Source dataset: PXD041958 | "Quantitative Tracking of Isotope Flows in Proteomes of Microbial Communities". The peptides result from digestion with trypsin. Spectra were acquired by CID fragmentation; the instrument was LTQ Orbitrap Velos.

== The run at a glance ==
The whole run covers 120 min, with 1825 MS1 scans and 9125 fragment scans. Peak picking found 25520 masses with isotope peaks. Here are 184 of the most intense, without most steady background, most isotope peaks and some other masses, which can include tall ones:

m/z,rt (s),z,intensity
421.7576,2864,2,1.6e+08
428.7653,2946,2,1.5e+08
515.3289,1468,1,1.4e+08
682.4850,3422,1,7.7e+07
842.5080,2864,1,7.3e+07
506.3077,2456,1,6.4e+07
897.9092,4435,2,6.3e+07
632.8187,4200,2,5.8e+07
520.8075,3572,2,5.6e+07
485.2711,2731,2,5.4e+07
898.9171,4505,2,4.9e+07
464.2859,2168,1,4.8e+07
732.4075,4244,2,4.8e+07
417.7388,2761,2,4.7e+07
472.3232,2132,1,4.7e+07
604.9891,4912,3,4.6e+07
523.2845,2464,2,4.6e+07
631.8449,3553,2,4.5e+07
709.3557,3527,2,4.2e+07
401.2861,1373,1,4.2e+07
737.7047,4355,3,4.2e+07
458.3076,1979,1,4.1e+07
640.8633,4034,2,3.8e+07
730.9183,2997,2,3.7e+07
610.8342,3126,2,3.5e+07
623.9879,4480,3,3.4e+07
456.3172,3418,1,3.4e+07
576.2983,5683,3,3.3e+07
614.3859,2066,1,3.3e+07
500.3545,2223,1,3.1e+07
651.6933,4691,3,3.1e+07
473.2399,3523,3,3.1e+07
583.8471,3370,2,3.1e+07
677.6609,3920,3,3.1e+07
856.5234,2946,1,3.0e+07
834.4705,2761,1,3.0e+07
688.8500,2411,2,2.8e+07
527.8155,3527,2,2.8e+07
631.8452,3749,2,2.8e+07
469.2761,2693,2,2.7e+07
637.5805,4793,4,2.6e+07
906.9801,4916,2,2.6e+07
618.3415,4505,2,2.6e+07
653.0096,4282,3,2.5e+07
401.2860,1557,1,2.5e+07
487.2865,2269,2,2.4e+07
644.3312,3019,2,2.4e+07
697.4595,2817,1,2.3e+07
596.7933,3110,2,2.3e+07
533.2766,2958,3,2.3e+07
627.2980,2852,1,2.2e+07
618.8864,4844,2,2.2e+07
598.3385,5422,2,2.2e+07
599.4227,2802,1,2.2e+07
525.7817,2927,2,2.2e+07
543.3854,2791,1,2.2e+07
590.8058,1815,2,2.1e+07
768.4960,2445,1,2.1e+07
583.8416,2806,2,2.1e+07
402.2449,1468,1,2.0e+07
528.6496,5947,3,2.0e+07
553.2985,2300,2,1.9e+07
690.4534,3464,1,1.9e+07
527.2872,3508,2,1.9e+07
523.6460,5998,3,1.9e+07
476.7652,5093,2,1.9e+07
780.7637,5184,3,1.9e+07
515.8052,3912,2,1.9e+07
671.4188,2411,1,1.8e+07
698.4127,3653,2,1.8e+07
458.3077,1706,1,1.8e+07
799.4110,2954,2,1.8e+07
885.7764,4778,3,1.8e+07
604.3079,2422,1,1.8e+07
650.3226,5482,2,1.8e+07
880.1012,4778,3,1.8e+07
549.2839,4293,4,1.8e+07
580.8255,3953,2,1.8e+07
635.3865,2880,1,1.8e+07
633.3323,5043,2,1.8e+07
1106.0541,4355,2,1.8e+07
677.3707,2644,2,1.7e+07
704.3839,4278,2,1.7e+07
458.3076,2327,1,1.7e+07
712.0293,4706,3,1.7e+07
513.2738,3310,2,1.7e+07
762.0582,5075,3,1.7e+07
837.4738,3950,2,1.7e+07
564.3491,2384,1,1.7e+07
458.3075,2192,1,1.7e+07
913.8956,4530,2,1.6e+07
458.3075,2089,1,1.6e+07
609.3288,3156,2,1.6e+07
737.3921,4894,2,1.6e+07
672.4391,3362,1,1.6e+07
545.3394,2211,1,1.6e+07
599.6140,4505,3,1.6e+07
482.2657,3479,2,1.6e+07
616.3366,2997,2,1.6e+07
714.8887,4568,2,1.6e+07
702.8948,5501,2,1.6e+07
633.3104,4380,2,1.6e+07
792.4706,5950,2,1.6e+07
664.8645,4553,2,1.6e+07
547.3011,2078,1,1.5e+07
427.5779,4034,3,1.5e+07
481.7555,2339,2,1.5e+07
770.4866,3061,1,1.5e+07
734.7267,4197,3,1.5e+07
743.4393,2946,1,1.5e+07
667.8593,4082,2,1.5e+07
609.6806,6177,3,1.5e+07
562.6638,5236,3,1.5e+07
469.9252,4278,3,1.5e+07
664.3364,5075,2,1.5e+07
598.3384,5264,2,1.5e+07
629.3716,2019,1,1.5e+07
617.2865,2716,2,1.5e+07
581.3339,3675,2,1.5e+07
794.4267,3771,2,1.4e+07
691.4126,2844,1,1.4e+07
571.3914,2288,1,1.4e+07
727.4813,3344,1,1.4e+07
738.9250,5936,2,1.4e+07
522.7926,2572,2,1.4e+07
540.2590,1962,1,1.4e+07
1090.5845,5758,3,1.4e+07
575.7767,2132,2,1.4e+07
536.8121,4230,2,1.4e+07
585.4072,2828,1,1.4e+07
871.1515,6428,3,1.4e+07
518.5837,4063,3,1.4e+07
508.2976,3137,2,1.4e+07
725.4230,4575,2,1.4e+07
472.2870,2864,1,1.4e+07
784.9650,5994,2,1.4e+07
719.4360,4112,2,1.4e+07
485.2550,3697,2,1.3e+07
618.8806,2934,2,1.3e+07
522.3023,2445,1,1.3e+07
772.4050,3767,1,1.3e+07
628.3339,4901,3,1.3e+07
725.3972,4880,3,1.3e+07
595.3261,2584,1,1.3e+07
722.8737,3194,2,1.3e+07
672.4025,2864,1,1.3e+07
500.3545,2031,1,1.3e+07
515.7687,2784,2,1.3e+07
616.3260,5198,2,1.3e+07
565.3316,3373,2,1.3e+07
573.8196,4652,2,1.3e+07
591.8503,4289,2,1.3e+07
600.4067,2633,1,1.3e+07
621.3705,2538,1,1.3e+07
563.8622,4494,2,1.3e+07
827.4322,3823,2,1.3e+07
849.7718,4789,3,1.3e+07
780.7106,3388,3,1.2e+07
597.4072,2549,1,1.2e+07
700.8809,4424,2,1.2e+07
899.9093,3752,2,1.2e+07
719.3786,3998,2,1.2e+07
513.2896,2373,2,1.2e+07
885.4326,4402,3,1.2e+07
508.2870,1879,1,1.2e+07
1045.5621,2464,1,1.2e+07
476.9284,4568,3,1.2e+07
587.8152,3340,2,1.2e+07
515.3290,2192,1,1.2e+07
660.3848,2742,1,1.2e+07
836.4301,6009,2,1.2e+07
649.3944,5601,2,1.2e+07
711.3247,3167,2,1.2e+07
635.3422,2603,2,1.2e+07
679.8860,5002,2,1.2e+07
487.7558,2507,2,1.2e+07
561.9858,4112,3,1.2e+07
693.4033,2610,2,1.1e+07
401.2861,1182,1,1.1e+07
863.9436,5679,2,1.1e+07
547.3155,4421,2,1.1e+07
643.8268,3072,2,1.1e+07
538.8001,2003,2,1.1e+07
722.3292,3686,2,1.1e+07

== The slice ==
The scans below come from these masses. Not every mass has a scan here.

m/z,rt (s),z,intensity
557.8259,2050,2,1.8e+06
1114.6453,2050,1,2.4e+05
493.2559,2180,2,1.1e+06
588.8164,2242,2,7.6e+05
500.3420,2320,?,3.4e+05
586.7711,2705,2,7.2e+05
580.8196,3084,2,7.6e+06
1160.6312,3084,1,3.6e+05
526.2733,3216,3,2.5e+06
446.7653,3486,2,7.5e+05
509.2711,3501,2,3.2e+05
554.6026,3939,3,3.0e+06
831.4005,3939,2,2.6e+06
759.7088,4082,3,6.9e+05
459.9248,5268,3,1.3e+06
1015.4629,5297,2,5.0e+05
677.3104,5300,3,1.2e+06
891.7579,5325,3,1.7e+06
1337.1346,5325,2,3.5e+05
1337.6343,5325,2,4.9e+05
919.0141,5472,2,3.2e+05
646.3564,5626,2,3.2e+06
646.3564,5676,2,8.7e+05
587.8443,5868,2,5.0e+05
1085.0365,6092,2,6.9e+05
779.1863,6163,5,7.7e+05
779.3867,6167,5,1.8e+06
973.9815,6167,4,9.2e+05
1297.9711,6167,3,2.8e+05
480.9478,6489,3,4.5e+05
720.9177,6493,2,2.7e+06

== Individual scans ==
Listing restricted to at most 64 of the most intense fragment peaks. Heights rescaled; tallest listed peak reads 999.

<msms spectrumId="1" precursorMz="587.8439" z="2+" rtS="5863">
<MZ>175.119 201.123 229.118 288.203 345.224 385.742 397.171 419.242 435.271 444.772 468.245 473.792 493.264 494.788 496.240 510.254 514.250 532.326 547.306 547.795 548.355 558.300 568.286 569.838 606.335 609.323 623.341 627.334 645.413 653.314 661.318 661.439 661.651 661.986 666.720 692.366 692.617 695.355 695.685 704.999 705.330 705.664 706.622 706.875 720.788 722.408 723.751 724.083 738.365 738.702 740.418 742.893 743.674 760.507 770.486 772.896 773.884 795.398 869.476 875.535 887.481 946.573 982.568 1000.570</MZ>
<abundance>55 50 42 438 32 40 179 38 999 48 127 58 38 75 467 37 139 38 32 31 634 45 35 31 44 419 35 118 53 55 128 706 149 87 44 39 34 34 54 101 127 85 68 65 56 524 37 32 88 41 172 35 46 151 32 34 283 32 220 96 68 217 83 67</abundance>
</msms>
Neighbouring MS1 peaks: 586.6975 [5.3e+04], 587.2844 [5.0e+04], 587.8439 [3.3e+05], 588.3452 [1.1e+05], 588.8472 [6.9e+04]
Potential peptides:
  EVADVLLFLR: 0.99
Explained peaks: 175.119 y1, 201.123 a2, 229.118 b2, 288.203 y2, 397.171 b4-H2O, 435.271 y3, 473.792 y8 2+, 496.240 b5-H2O, 514.250 b5, 548.355 y4, 609.323 b6-H2O, 627.334 b6, 661.439 y5, 722.408 b7-H2O, 740.418 b7, 760.507 y6, 869.476 b8-H2O, 875.535 y7, 887.481 b8, 946.573 y8, 982.568 b9-H2O, 1000.570 b9

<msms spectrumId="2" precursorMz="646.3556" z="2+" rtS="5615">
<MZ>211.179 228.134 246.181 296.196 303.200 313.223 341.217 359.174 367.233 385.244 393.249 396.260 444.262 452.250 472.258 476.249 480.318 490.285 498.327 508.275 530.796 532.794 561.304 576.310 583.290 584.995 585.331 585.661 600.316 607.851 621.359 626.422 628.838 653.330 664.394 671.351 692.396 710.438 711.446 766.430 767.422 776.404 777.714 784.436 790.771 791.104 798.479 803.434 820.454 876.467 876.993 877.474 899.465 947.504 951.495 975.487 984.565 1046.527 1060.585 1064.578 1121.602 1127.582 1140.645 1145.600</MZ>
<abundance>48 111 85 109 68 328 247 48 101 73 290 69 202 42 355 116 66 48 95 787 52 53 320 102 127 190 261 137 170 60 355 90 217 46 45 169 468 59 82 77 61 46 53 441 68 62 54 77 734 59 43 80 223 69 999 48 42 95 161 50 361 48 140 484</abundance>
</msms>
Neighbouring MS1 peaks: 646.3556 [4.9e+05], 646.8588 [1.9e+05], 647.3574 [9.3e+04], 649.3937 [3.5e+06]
Potential peptides:
  GIGLMQAIDFVK: 0.70
  GLGLMQAIDFVK: 0.30
Leucine and isoleucine cannot be told apart here.
Explained peaks (first sequence): 228.134 b3, 246.181 y2, 313.223 a4, 341.217 b4, 393.249 y3, 444.262 a5, 472.258 b5, 476.249 y8 2+, 508.275 y4, 532.794 y9 2+, 561.304 y10 2+, 583.290 b6-NH3, 600.316 b6, 621.359 y5, 671.351 b7, 692.396 y6, 766.430 b8-H2O, 784.436 b8, 803.434 y7-NH3, 820.454 y7, 899.465 b9, 951.495 y8, 1046.527 b10, 1064.578 y9, 1121.602 y10, 1127.582 b11-H2O, 1145.600 b11

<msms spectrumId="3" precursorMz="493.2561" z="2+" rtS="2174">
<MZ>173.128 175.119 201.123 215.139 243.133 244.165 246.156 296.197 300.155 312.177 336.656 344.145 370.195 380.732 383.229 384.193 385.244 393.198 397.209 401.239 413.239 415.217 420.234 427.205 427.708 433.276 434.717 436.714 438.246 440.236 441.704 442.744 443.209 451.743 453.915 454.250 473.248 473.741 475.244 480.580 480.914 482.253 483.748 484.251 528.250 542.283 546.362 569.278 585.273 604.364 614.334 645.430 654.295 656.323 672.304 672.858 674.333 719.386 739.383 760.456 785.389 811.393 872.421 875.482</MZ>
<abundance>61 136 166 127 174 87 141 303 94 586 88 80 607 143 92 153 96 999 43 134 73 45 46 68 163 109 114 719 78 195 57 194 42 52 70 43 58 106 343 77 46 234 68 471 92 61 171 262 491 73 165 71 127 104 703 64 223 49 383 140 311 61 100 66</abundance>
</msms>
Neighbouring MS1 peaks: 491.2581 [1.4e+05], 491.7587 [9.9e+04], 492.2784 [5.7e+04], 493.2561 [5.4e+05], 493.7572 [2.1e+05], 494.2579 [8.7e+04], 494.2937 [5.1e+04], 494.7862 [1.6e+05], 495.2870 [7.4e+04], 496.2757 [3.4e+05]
Potential peptides:
  ISLSGTDHR: 0.99
Explained peaks: 173.128 a2, 175.119 y1, 201.123 b2, 296.197 b3-H2O, 312.177 y2, 336.656 y6 2+, 383.229 b4-H2O, 384.193 y7-H2O 2+, 393.198 y7 2+, 401.239 b4, 427.205 y3, 427.708 y8-H2O 2+, 436.714 y8 2+, 484.251 precursor-H2O 2+, 528.250 y4, 585.273 y5, 654.295 y6-H2O, 656.323 b7-H2O, 672.304 y6, 674.333 b7, 785.389 y7, 811.393 b8, 872.421 y8

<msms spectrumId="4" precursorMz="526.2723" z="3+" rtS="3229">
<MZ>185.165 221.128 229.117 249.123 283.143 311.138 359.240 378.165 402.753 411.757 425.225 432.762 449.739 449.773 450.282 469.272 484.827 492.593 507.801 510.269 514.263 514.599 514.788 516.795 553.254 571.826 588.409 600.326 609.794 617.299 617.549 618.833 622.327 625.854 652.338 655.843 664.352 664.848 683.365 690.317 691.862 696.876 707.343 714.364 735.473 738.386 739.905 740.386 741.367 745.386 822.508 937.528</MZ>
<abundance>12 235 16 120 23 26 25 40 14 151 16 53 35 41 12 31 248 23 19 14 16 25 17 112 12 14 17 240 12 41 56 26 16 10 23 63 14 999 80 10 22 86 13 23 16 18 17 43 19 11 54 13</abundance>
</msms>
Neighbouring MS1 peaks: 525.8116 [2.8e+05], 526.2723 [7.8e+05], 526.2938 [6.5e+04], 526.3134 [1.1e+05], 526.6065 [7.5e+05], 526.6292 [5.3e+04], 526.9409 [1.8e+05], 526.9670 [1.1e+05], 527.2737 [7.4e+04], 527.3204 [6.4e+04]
Potential peptides:
  TFEGNRPSN[+0.9840]TLLAR: 0.55
  TFEGN[+0.9840]RPSNTLLAR: 0.35
The doubt is over which residue is modified.
Explained peaks (first sequence): 221.128 a2, 249.123 b2, 359.240 y3, 378.165 b3, 425.225 int GNRP, 492.593 y13 3+, 514.788 y9 2+, 553.254 b10 2+, 571.826 y10 2+, 600.326 y11 2+, 609.794 b11 2+, 655.843 y12-H2O 2+, 664.848 y12 2+, 738.386 y13 2+

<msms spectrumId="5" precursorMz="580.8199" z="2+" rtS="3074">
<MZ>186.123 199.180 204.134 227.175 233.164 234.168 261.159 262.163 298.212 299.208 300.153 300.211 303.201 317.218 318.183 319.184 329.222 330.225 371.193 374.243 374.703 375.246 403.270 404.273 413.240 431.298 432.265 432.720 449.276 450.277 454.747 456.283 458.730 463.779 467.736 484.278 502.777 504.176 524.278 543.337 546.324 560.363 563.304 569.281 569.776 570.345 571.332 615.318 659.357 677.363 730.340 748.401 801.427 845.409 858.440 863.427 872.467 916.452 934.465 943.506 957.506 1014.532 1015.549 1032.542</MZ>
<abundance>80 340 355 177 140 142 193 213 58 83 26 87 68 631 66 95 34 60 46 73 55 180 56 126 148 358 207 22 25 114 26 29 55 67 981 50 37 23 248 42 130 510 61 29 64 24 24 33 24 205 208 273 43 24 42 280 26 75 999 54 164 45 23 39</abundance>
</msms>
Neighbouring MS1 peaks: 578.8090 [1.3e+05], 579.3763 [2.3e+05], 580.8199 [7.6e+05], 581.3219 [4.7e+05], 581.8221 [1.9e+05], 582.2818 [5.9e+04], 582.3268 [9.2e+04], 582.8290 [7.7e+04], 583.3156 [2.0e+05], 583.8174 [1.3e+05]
Potential peptides:
  LIADAMDKVGK: 0.99
Explained peaks: 186.123 y2-H2O, 199.180 a2, 204.134 y2, 227.175 b2, 298.212 b3, 300.153 int IAD, 303.201 y3, 371.193 int IADA, 374.703 y7 2+, 413.240 b4, 431.298 y4, 456.283 a5, 458.730 y9-H2O 2+, 467.736 y9 2+, 484.278 b5, 524.278 y10 2+, 546.324 y5, 615.318 b6, 659.357 y6-H2O, 677.363 y6, 730.340 b7, 748.401 y7, 858.440 b8, 863.427 y8, 916.452 y9-H2O, 934.465 y9, 957.506 b9, 1014.532 b10

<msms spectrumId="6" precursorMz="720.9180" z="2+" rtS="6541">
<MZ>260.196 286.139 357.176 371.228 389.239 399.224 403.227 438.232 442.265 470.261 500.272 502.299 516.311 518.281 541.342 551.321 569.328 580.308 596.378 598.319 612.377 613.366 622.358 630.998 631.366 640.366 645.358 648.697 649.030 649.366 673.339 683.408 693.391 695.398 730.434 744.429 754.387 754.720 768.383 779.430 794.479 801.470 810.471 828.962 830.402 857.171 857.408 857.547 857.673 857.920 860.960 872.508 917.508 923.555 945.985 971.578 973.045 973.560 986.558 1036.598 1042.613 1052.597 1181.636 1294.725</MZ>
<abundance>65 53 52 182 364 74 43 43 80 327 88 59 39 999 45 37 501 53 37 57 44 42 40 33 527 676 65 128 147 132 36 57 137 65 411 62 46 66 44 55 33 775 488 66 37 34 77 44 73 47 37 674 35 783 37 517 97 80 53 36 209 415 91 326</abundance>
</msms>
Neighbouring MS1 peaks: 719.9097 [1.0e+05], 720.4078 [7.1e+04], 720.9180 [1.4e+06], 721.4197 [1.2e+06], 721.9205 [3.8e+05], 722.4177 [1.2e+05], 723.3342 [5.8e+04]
Potential peptides:
  GIDLAVAAVIEELK: 0.99
Explained peaks: 260.196 y2, 286.139 b3, 371.228 y3-H2O, 389.239 y3, 399.224 b4, 442.265 a5, 470.261 b5, 500.272 y4-H2O, 518.281 y4, 551.321 b6-H2O, 569.328 b6, 622.358 b7-H2O, 631.366 y5, 640.366 b7, 683.408 y13-H2O 2+, 693.391 b8-H2O, 730.434 y6, 801.470 y7, 810.471 b9, 872.508 y8, 923.555 b10, 971.578 y9, 1042.613 y10, 1052.597 b11, 1181.636 b12, 1294.725 b13

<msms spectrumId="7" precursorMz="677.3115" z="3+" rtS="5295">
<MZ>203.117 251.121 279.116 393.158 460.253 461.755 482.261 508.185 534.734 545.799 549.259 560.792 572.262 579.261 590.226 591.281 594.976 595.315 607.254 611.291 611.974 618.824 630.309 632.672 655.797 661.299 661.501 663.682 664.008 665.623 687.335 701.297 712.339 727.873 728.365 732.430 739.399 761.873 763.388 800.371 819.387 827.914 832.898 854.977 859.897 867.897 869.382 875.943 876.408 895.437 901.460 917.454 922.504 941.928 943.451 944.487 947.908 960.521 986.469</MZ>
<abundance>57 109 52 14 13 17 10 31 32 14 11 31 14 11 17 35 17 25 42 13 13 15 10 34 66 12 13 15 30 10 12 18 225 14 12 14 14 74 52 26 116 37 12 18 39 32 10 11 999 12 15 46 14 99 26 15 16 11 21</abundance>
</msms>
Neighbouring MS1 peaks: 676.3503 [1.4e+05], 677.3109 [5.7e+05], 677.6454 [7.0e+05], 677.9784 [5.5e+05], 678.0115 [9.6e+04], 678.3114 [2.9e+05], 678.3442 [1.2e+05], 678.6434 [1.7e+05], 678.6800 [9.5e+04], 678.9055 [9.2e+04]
Potential peptides:
  FMNDVLEICREPMSSMK: 0.99
Explained peaks: 251.121 a2, 279.116 b2, 393.158 b3, 508.185 b4, 534.734 y9 2+, 579.261 a5, 590.226 b5-NH3, 591.281 y10 2+, 607.254 b5, 611.291 b10 2+, 655.797 y11 2+, 712.339 y12 2+, 761.873 y13 2+, 819.387 y14 2+, 876.408 y15 2+, 941.928 y16 2+

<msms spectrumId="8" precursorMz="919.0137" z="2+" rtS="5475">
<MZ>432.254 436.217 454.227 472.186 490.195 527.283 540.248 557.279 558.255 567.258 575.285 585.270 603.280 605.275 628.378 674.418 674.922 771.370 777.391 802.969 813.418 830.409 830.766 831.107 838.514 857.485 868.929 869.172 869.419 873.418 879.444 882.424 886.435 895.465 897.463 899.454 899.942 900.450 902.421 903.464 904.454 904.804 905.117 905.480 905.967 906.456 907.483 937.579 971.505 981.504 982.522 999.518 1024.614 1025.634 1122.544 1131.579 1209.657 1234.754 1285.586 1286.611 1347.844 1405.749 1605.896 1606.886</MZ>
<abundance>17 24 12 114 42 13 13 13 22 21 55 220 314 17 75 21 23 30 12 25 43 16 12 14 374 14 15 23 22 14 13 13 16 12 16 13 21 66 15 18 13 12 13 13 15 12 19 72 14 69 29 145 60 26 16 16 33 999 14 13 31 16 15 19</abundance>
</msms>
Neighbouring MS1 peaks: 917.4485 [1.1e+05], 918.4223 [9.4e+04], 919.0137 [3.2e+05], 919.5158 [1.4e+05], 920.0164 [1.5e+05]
Potential peptides:
  TMEGAIPLSVPLPVSIGR: 0.99
Explained peaks: 432.254 y4, 472.186 b5-H2O, 490.195 b5, 575.285 a6, 585.270 b6-H2O, 603.280 b6, 628.378 y6, 674.418 y13 2+, 674.922 y13 2+ 13C, 802.969 y16 2+, 813.418 b8, 838.514 y8, 882.424 b9-H2O, 900.450 b9, 937.579 y9, 981.504 b10-H2O, 999.518 b10, 1024.614 y10, 1209.657 b12, 1234.754 y12, 1347.844 y13, 1605.896 b16, 1606.886 b16 13C

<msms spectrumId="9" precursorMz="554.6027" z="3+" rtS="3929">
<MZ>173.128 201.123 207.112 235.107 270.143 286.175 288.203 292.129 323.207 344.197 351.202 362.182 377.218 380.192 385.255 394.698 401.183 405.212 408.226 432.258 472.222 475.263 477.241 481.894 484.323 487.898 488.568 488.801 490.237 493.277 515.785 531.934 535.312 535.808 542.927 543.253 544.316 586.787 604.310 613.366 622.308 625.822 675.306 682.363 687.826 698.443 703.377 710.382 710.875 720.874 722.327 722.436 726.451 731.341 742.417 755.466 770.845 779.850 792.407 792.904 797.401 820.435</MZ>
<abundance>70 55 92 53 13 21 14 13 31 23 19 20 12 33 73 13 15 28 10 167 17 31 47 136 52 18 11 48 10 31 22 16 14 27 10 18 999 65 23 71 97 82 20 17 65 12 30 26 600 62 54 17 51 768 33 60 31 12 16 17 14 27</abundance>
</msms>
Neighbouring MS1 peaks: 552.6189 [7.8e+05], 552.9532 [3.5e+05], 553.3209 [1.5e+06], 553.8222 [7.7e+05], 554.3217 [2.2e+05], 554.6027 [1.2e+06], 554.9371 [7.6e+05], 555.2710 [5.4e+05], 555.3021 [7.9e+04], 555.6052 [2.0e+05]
Potential peptides:
  SLSMAAGQFQHDLEK: 0.90
Explained peaks: 173.128 a2, 201.123 b2, 270.143 b3-H2O, 401.183 b4-H2O, 472.222 b5-H2O, 487.898 y13 3+, 490.237 b5, 586.787 y10 2+, 622.308 y11 2+, 687.826 y12 2+, 731.341 y13 2+

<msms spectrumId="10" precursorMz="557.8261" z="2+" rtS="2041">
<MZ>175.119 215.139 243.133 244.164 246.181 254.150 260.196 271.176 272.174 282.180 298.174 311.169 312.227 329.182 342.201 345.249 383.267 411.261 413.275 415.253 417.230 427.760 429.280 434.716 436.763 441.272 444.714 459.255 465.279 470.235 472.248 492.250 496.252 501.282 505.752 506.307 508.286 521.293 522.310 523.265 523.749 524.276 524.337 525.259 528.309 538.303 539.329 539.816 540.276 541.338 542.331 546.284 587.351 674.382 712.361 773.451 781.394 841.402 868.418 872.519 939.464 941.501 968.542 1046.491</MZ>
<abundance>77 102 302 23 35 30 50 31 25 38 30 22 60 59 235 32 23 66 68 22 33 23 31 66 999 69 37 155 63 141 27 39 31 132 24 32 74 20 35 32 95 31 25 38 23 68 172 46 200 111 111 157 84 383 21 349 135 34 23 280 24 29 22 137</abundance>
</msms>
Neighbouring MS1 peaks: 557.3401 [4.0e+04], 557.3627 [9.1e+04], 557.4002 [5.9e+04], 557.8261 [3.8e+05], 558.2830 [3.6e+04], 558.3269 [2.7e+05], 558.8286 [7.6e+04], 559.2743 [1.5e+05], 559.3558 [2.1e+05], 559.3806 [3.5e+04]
Potential peptides:
  IEVVSKPSGAK: 0.99
Explained peaks: 215.139 a2, 243.133 b2, 329.182 y7-NH3 2+, 342.201 b3, 413.275 a4, 427.760 y9-H2O 2+, 436.763 y9 2+, 441.272 b4, 459.255 y5, 501.282 y10 2+, 587.351 y6, 674.382 y7, 773.451 y8, 872.519 y9, 968.542 b10

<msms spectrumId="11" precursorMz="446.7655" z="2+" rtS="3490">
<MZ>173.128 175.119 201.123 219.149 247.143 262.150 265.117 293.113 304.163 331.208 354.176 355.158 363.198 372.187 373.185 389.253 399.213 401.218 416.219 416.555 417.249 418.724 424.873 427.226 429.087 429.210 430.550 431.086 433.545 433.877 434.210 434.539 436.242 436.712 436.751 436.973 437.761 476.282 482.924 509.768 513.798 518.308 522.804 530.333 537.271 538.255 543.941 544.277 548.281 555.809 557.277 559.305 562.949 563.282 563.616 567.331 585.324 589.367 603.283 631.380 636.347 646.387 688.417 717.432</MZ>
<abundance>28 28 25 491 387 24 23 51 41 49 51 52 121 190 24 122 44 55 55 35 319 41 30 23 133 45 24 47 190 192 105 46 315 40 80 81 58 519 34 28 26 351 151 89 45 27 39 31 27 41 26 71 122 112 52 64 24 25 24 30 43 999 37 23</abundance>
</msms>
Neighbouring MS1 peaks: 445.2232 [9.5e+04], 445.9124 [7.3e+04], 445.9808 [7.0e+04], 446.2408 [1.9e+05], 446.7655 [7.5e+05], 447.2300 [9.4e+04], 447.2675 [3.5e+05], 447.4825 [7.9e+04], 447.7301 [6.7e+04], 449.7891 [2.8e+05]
Potential peptides:
  FVGIITSR: 0.99
Explained peaks: 175.119 y1, 219.149 a2, 247.143 b2, 262.150 y2, 304.163 b3, 363.198 y3, 389.253 a4, 417.249 b4, 437.761 precursor-H2O 2+, 476.282 y4, 530.333 b5, 589.367 y5, 631.380 b6, 646.387 y6

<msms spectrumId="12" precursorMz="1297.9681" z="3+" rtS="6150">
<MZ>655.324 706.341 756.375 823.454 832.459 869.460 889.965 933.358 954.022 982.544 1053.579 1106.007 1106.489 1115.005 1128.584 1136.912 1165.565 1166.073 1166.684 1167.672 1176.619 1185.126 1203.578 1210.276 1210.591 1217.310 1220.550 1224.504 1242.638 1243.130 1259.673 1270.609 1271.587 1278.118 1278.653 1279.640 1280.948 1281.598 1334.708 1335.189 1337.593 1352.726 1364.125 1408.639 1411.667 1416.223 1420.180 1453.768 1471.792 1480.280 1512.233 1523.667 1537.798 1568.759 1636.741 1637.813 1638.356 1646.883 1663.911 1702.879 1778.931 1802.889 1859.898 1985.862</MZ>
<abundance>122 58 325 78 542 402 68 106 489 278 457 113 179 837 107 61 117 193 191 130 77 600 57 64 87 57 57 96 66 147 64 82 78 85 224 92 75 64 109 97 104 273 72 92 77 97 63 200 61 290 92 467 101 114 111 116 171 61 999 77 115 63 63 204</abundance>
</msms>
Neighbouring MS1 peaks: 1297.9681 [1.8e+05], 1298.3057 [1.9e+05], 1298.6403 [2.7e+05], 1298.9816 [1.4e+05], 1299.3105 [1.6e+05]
Potential peptides:
  MNNEESLDKYLADLSFDKDPLTGEIALLTTQHNR: 0.99
Explained peaks: 655.324 y5, 756.375 y6, 823.454 y15-H2O 2+, 832.459 y15 2+, 869.460 y7, 889.965 y16 2+, 933.358 b8, 954.022 y17 2+, 982.544 y8, 1053.579 y9, 1106.007 b19-H2O 2+, 1106.489 b19-NH3 2+, 1115.005 b19 2+, 1128.584 y20 2+, 1176.619 y21-NH3 2+, 1185.126 y21 2+, 1224.504 b10, 1242.638 y22 2+, 1243.130 y22 2+ 13C, 1270.609 b22 2+, 1334.708 y24 2+, 1337.593 b11, 1352.726 y12, 1408.639 b12, 1411.667 b25-NH3 2+, 1416.223 y25 2+, 1420.180 b25 2+, 1453.768 y13, 1480.280 y26 2+, 1512.233 b27 2+, 1523.667 b13, 1537.798 y27 2+, 1568.759 b28 2+, 1636.741 b14, 1646.883 y15-NH3, 1663.911 y15, 1778.931 y16, 1985.862 b17

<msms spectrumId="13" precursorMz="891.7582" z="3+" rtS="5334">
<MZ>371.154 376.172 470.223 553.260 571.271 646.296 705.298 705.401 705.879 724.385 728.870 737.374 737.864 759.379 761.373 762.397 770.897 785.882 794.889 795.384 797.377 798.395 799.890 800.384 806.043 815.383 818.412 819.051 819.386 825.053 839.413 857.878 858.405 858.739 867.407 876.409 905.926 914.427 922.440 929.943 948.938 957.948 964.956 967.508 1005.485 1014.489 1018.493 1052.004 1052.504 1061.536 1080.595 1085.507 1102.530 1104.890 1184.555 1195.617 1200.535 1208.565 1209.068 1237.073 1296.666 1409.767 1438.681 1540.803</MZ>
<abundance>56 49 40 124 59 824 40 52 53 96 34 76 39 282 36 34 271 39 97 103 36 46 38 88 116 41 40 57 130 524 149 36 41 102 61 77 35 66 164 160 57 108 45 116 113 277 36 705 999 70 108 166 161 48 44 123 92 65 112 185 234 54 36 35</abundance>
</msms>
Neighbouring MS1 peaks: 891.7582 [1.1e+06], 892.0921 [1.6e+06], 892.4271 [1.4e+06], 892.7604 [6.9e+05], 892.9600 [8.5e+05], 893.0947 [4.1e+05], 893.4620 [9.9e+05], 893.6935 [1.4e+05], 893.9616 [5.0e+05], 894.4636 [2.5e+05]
Potential peptides:
  VTGPDTPFPYRLEDYYLPNEMR: 0.99
Explained peaks: 371.154 int TGPD, 470.223 b5, 553.260 b6-H2O, 571.271 b6, 646.296 y5, 737.374 b13 2+, 759.379 y6, 785.882 b14-H2O 2+, 794.889 b14 2+, 795.384 b14 2+ 13C, 797.377 b8-H2O, 799.890 y12 2+, 806.043 y19 3+, 815.383 b8, 825.053 y20 3+, 858.739 y21 3+, 867.407 b15-H2O 2+, 876.409 b15 2+, 922.440 y7, 929.943 y14 2+, 948.938 b16-H2O 2+, 957.948 b16 2+, 1005.485 b17-H2O 2+, 1014.489 b17 2+, 1052.004 y16 2+, 1052.504 y16 2+ 13C, 1085.507 y8, 1102.530 y17 2+, 1184.555 b20 2+, 1200.535 y9, 1208.565 y19 2+, 1209.068 y19 2+ 13C, 1237.073 y20 2+

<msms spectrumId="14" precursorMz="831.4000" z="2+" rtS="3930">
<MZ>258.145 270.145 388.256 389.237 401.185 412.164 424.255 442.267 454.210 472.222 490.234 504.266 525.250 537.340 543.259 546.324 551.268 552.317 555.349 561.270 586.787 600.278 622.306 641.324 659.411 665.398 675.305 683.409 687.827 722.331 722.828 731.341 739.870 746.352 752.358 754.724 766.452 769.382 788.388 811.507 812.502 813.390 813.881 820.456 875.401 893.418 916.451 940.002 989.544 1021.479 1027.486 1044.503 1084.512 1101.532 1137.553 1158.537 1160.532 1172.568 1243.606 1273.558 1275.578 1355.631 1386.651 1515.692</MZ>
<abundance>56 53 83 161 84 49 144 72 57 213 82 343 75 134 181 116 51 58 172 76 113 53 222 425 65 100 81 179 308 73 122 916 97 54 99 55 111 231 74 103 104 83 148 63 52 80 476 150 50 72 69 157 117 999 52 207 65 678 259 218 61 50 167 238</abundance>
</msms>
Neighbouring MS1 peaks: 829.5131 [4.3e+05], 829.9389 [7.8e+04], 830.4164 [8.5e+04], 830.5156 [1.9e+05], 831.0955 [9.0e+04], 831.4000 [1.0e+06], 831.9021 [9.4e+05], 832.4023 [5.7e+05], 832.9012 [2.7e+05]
Same neutral mass as scan 9, in a different charge state and at about the same time. Shared peaks include that scan's b5, y10 2+, y11 2+, y12 2+ and y13 2+.
Potential peptides:
  SLSMAAGQFQHDLEK: 0.99
Explained peaks: 258.145 y2-H2O, 270.145 b3-H2O, 389.237 y3, 401.185 b4-H2O, 472.222 b5-H2O, 490.234 b5, 504.266 y4, 543.259 b6-H2O, 551.268 y9 2+, 561.270 b6, 586.787 y10 2+, 600.278 b7-H2O, 622.306 y11 2+, 641.324 y5, 687.827 y12 2+, 722.331 y13-H2O 2+, 722.828 y13-NH3 2+, 731.341 y13 2+, 746.352 b8, 752.358 y6-NH3, 769.382 y6, 875.401 b9-H2O, 893.418 b9, 916.451 y7, 1021.479 b10, 1027.486 y8-NH3, 1044.503 y8, 1084.512 y9-NH3, 1101.532 y9, 1158.537 b11, 1172.568 y10, 1243.606 y11, 1273.558 b12, 1386.651 b13, 1515.692 b14

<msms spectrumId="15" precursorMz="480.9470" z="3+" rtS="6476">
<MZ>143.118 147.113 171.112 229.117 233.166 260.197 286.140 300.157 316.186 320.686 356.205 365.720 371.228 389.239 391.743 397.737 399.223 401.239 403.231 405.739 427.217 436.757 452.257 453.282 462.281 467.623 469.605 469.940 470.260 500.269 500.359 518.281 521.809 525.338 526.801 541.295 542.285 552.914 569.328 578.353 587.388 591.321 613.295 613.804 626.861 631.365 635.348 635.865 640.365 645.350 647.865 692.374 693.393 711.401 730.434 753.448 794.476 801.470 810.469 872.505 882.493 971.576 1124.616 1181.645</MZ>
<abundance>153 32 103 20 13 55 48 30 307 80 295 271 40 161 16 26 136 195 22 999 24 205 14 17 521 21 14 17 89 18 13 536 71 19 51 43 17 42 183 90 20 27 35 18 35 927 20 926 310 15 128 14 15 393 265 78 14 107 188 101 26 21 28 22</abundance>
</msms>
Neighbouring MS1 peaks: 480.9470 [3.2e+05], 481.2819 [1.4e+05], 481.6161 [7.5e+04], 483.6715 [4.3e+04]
The same neutral mass as scan 6, in a different charge state. The peaks in common include scan 6's y2, y3, y4, y5, y6, y7, y8 and y9.
Potential peptides:
  GIDLAVAAVIEELK: 0.99
Explained peaks: 143.118 a2, 147.113 y1, 171.112 b2, 229.117 int ID, 260.197 y2, 286.140 b3, 300.157 int DLA, 316.186 y5 2+, 365.720 y6 2+, 371.228 y3-H2O, 389.239 y3, 399.223 b4, 401.239 y7 2+, 436.757 y8 2+, 470.260 b5, 500.269 y4-H2O, 518.281 y4, 521.809 y10 2+, 569.328 b6, 578.353 y11 2+, 626.861 y12-H2O 2+, 631.365 y5, 635.865 y12 2+, 640.365 b7, 693.393 b8-H2O, 711.401 b8, 730.434 y6, 801.470 y7, 810.469 b9, 872.505 y8, 971.576 y9, 1181.645 b12

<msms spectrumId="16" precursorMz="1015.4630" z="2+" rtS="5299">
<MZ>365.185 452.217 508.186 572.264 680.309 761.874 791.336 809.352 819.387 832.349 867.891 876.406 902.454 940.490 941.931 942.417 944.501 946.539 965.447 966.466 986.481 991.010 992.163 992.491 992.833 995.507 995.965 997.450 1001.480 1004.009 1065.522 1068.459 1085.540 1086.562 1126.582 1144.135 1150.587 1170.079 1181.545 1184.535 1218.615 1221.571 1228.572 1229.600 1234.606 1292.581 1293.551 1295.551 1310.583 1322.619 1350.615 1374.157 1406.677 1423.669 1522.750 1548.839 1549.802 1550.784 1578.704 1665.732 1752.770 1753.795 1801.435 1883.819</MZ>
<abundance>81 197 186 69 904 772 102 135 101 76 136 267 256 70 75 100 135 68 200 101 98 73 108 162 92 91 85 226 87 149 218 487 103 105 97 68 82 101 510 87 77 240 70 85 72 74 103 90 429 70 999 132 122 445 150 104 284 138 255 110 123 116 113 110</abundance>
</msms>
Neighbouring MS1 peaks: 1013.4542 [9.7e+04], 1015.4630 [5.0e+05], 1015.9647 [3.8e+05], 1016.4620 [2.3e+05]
Same neutral mass as scan 7, at another charge and at about the same time. Shared peaks include that scan's b4, y13 2+, y14 2+, y15 2+ and y16 2+.
Potential peptides:
  FMNDVLEICREPMSSMK: 0.99
Explained peaks: 365.185 y3, 452.217 y4, 508.186 b4, 680.309 y6, 761.874 y13 2+, 791.336 y7-H2O, 809.352 y7, 819.387 y14 2+, 832.349 b7-NH3, 867.891 b15-H2O 2+, 876.406 y15 2+, 941.931 y16 2+, 942.417 b16 2+, 965.447 y8, 1068.459 y9, 1181.545 y10, 1221.571 b10, 1292.581 y11-H2O, 1293.551 y11-NH3, 1310.583 y11, 1322.619 a11, 1350.615 b11, 1423.669 y12, 1522.750 y13, 1578.704 b13, 1665.732 b14, 1752.770 b15, 1883.819 b16

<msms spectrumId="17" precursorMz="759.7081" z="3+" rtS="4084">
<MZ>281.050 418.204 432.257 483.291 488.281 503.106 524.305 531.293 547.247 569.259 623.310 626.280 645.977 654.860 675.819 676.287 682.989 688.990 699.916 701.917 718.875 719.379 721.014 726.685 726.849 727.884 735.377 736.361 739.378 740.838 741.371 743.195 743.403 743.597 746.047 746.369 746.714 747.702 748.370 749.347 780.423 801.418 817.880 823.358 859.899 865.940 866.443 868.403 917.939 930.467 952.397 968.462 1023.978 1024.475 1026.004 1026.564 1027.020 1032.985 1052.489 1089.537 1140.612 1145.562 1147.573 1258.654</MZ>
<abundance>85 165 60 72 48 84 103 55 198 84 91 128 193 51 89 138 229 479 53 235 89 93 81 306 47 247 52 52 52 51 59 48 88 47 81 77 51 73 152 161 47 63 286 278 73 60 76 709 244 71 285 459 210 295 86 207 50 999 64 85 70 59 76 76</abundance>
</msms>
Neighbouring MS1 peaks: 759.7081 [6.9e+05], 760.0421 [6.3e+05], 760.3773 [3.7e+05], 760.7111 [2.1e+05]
Potential peptides:
  VLETVTHFVNGKEFQ[+0.9840]Q[+0.9840]GGER: 0.99
Explained peaks: 418.204 y4, 524.305 b5-H2O, 547.247 y5, 569.259 y10 2+, 626.280 y11 2+, 645.977 y17 3+, 675.819 y12 2+, 676.287 y6, 688.990 y18 3+, 718.875 b13-H2O 2+, 719.379 b13-NH3 2+, 726.685 y19 3+, 727.884 b13 2+, 740.838 y13-NH3 2+, 749.347 y13 2+, 780.423 b7, 801.418 b14 2+, 817.880 y14 2+, 823.358 y7, 859.899 y15-NH3 2+, 865.940 b15 2+, 866.443 b15 2+ 13C, 868.403 y15 2+, 917.939 y16 2+, 930.467 b16 2+, 952.397 y8, 968.462 y17 2+, 1023.978 y18-H2O 2+, 1024.475 y18-NH3 2+, 1026.564 b9, 1032.985 y18 2+, 1140.612 b10

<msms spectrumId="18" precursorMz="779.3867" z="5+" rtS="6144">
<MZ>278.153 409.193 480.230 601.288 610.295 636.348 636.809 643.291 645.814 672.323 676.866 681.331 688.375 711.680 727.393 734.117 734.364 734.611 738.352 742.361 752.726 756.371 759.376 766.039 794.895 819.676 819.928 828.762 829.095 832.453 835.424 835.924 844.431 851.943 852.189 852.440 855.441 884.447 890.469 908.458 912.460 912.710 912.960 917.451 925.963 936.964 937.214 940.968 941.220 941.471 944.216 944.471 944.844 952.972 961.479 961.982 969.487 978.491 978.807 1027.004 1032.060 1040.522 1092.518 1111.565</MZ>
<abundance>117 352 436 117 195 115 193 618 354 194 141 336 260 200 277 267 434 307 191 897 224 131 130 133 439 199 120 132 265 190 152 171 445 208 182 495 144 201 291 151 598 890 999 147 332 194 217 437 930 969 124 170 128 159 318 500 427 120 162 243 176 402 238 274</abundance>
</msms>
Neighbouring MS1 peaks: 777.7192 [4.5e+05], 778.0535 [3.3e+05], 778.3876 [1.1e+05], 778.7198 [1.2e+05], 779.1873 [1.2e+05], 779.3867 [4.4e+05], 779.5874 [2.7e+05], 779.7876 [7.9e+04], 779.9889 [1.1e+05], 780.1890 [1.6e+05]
Potential peptides:
  MNNEESLDKYLADLSFDKDPLTGEIALLTTQHNR as its M+1 isotope: 0.60
Explained peaks: 409.193 y3-NH3, 636.348 y17 3+, 676.866 y12 2+, 727.393 y13 2+, 752.726 y20 3+, 756.371 y6, 828.762 y22 3+, 829.095 y22 3+ 13C, 832.453 y15 2+, 852.440 y23 3+

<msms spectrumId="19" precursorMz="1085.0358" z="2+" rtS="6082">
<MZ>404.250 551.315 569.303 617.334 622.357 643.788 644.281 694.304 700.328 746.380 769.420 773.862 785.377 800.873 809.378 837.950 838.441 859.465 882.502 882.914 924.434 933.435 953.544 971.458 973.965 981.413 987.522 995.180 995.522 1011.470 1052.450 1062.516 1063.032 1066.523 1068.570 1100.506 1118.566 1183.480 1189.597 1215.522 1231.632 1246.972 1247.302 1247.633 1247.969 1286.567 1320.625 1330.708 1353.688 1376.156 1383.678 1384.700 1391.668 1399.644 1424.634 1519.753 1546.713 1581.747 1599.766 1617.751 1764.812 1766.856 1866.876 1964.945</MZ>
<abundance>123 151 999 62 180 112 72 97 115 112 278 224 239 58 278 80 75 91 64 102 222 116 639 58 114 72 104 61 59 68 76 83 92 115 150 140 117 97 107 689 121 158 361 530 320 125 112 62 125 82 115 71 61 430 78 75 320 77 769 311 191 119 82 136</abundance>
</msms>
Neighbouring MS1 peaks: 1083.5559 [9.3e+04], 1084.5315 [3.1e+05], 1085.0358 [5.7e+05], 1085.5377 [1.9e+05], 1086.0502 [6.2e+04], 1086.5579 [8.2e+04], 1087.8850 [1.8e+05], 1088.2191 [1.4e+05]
Potential peptides:
  RVPTDSEWEDALFAFTVGK as its M+1 isotope: 0.99
Explained peaks: 404.250 y4, 551.315 y5, 569.303 b5, 622.357 y6, 643.788 b11 2+, 700.328 b12 2+, 769.420 y7, 773.862 b13 2+, 785.377 b7, 800.873 b14-NH3 2+, 809.378 b14 2+, 882.502 y8, 882.914 b15 2+, 924.434 b16-H2O 2+, 933.435 b16 2+, 953.544 y9, 971.458 b8, 973.965 b17-H2O 2+, 1011.470 b18 2+, 1068.570 y10, 1100.506 b9, 1215.522 b10, 1286.567 b11, 1383.678 y12, 1399.644 b12, 1546.713 b13, 1581.747 y14-H2O, 1599.766 y14, 1617.751 b14, 1764.812 b15, 1964.945 b17

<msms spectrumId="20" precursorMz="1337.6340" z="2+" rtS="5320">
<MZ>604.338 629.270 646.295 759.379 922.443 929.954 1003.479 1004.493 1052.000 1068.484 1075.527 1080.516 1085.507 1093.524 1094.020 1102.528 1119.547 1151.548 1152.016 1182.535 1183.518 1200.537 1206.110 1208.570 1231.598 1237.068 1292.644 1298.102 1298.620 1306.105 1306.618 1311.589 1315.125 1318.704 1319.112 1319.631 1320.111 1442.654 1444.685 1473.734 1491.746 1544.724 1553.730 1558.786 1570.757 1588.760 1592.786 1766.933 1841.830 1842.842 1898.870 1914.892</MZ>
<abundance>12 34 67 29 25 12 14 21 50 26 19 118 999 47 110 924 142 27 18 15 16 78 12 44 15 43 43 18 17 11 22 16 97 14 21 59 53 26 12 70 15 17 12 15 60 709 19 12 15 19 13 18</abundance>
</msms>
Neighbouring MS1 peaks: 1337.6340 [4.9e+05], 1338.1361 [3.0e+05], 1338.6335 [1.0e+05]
Potential peptides:
  VTGPDTPFPYRLEDYYLPNEMR as its M+1 isotope: 0.99
Explained peaks: 629.270 y5-NH3, 646.295 y5, 759.379 y6, 922.443 y7, 929.954 y14 2+, 1003.479 y15 2+, 1052.000 y16 2+, 1068.484 y8-NH3, 1075.527 b10, 1085.507 y8, 1093.524 y17-H2O 2+, 1094.020 y17-NH3 2+, 1102.528 y17 2+, 1182.535 y9-H2O, 1183.518 y9-NH3, 1200.537 y9, 1208.570 y19 2+, 1231.598 b11, 1237.068 y20 2+, 1442.654 y11, 1473.734 b13, 1570.757 b14-H2O, 1588.760 b14, 1841.830 y14-NH3, 1842.842 y14-NH3 13C, 1914.892 b16

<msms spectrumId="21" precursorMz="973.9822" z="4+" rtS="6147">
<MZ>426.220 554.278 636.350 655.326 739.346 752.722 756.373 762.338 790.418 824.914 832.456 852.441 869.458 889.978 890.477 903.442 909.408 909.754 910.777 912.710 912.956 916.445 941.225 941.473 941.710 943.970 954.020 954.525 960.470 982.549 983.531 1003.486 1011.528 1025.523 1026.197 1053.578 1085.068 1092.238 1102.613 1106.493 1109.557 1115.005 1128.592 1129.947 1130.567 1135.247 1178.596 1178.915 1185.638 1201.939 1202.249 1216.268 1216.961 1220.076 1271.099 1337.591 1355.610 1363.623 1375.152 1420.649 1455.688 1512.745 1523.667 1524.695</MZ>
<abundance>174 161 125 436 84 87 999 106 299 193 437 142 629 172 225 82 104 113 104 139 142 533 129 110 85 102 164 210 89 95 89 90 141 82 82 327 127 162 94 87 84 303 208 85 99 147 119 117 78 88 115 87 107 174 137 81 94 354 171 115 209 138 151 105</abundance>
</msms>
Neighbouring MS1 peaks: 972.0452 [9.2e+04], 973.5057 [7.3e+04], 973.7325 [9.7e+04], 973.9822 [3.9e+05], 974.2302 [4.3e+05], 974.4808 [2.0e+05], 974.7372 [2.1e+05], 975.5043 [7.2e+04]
Potential peptides:
  MNNEESLDKYLADLSFDKDPLTGEIALLTTQHNR as its M+1 isotope: 0.99
Explained peaks: 426.220 y3, 554.278 y4, 636.350 y17 3+, 655.326 y5, 739.346 y6-NH3, 752.722 y20 3+, 756.373 y6, 762.338 b13 2+, 790.418 y21 3+, 832.456 y15 2+, 852.441 y23 3+, 869.458 y7, 889.978 y16 2+, 890.477 y16 2+ 13C, 909.408 b24 3+, 954.020 y17 2+, 954.525 y17 2+ 13C, 982.549 y8, 1011.528 y18 2+, 1025.523 y27 3+, 1053.578 y9, 1085.068 y19 2+, 1092.238 y29 3+, 1106.493 b19-NH3 2+, 1115.005 b19 2+, 1128.592 y20 2+, 1135.247 y30 3+, 1216.268 y32 3+, 1220.076 b21 2+, 1337.591 b11, 1363.623 b24 2+, 1455.688 b26 2+, 1523.667 b13

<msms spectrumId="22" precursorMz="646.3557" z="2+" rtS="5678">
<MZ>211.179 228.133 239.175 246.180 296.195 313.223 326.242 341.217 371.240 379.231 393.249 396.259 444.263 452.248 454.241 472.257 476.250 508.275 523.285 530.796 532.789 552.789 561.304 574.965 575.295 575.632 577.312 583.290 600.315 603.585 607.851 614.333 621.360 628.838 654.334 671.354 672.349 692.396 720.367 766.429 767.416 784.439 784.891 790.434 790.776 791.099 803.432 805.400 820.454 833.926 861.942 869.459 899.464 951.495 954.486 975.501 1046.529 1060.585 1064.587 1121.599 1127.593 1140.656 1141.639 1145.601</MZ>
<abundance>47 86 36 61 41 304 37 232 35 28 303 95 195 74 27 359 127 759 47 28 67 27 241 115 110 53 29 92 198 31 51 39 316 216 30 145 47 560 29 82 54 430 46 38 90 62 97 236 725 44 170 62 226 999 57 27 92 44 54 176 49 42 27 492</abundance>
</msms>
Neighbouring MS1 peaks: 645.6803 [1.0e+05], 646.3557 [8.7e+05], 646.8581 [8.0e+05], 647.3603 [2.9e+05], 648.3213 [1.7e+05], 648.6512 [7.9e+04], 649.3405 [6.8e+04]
Potential peptides:
  GIGLMQAIDFVK: 0.70
  GLGLMQAIDFVK: 0.30
Leucine and isoleucine cannot be told apart here.
Explained peaks (first sequence): 228.133 b3, 246.180 y2, 313.223 a4, 341.217 b4, 393.249 y3, 444.263 a5, 472.257 b5, 476.250 y8 2+, 508.275 y4, 532.789 y9 2+, 552.789 y10-NH3 2+, 561.304 y10 2+, 583.290 b6-NH3, 600.315 b6, 621.360 y5, 671.354 b7, 692.396 y6, 766.429 b8-H2O, 767.416 b8-NH3, 784.439 b8, 803.432 y7-NH3, 820.454 y7, 899.464 b9, 951.495 y8, 1046.529 b10, 1064.587 y9, 1121.599 y10, 1127.593 b11-H2O, 1145.601 b11

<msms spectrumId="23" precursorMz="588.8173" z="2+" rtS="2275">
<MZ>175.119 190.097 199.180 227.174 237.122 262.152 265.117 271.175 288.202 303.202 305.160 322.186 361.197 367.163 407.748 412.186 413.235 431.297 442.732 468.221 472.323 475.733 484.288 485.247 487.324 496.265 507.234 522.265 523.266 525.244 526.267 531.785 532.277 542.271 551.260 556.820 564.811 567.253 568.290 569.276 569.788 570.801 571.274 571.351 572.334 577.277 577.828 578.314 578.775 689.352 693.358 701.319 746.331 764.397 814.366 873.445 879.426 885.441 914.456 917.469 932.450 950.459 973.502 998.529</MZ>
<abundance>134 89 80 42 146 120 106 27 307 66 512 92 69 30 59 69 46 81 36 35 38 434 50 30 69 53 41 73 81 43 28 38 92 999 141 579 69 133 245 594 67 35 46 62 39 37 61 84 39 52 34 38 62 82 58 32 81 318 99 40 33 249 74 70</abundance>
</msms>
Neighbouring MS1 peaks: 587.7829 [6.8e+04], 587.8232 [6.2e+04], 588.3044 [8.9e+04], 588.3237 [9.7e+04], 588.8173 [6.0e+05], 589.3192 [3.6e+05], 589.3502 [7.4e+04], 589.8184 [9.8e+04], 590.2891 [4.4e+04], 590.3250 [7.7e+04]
Compared with scan 5, the neutral mass is about 15.99 Da heavier. Shared peaks include that scan's b2, b4, y3 and y4. Moved by the same mass: scan 5's b7 to 746.331, b9 to 973.502, y6 to 693.358, y7 to 764.397, y8 to 879.426.
Potential peptides:
  LIADAM[+15.9949]DKVGK: 0.99
Explained peaks: 199.180 a2, 227.174 b2, 303.202 y3, 413.235 b4, 431.297 y4, 475.733 y9 2+, 523.266 y10-H2O 2+, 532.277 y10 2+, 556.820 precursor-CH4SO 2+, 693.358 y6, 746.331 b7, 764.397 y7, 879.426 y8, 932.450 y9-H2O, 950.459 y9, 973.502 b9

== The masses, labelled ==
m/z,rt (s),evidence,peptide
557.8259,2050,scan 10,IEVVSKPSGAK
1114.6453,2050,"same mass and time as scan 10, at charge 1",IEVVSKPSGAK
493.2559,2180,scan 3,ISLSGTDHR
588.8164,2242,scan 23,LIADAM[+15.9949]DKVGK
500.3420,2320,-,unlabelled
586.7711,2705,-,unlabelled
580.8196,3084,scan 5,LIADAMDKVGK
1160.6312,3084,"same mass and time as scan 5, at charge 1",LIADAMDKVGK
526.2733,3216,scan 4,TFEGNRPSN[+0.9840]TLLAR (site uncertain)
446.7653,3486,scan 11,FVGIITSR
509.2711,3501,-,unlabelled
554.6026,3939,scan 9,SLSMAAGQFQHDLEK
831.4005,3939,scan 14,SLSMAAGQFQHDLEK
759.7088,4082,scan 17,VLETVTHFVNGKEFQ[+0.9840]Q[+0.9840]GGER
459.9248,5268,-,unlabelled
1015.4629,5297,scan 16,FMNDVLEICREPMSSMK
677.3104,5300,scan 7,FMNDVLEICREPMSSMK
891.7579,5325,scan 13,VTGPDTPFPYRLEDYYLPNEMR
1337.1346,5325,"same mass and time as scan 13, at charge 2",VTGPDTPFPYRLEDYYLPNEMR
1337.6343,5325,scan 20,VTGPDTPFPYRLEDYYLPNEMR as its M+1 isotope
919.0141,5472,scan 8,TMEGAIPLSVPLPVSIGR
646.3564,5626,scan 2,GIGLMQAIDFVK (I or L uncertain)
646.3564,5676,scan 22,GIGLMQAIDFVK (I or L uncertain)
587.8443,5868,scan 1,EVADVLLFLR
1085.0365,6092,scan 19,RVPTDSEWEDALFAFTVGK as its M+1 isotope
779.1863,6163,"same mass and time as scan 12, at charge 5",MNNEESLDKYLADLSFDKDPLTGEIALLTTQHNR
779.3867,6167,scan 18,MNNEESLDKYLADLSFDKDPLTGEIALLTTQHNR as its M+1 isotope (uncertain)
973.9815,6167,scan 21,MNNEESLDKYLADLSFDKDPLTGEIALLTTQHNR as its M+1 isotope
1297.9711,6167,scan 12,MNNEESLDKYLADLSFDKDPLTGEIALLTTQHNR
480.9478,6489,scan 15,GIDLAVAAVIEELK
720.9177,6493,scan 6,GIDLAVAAVIEELK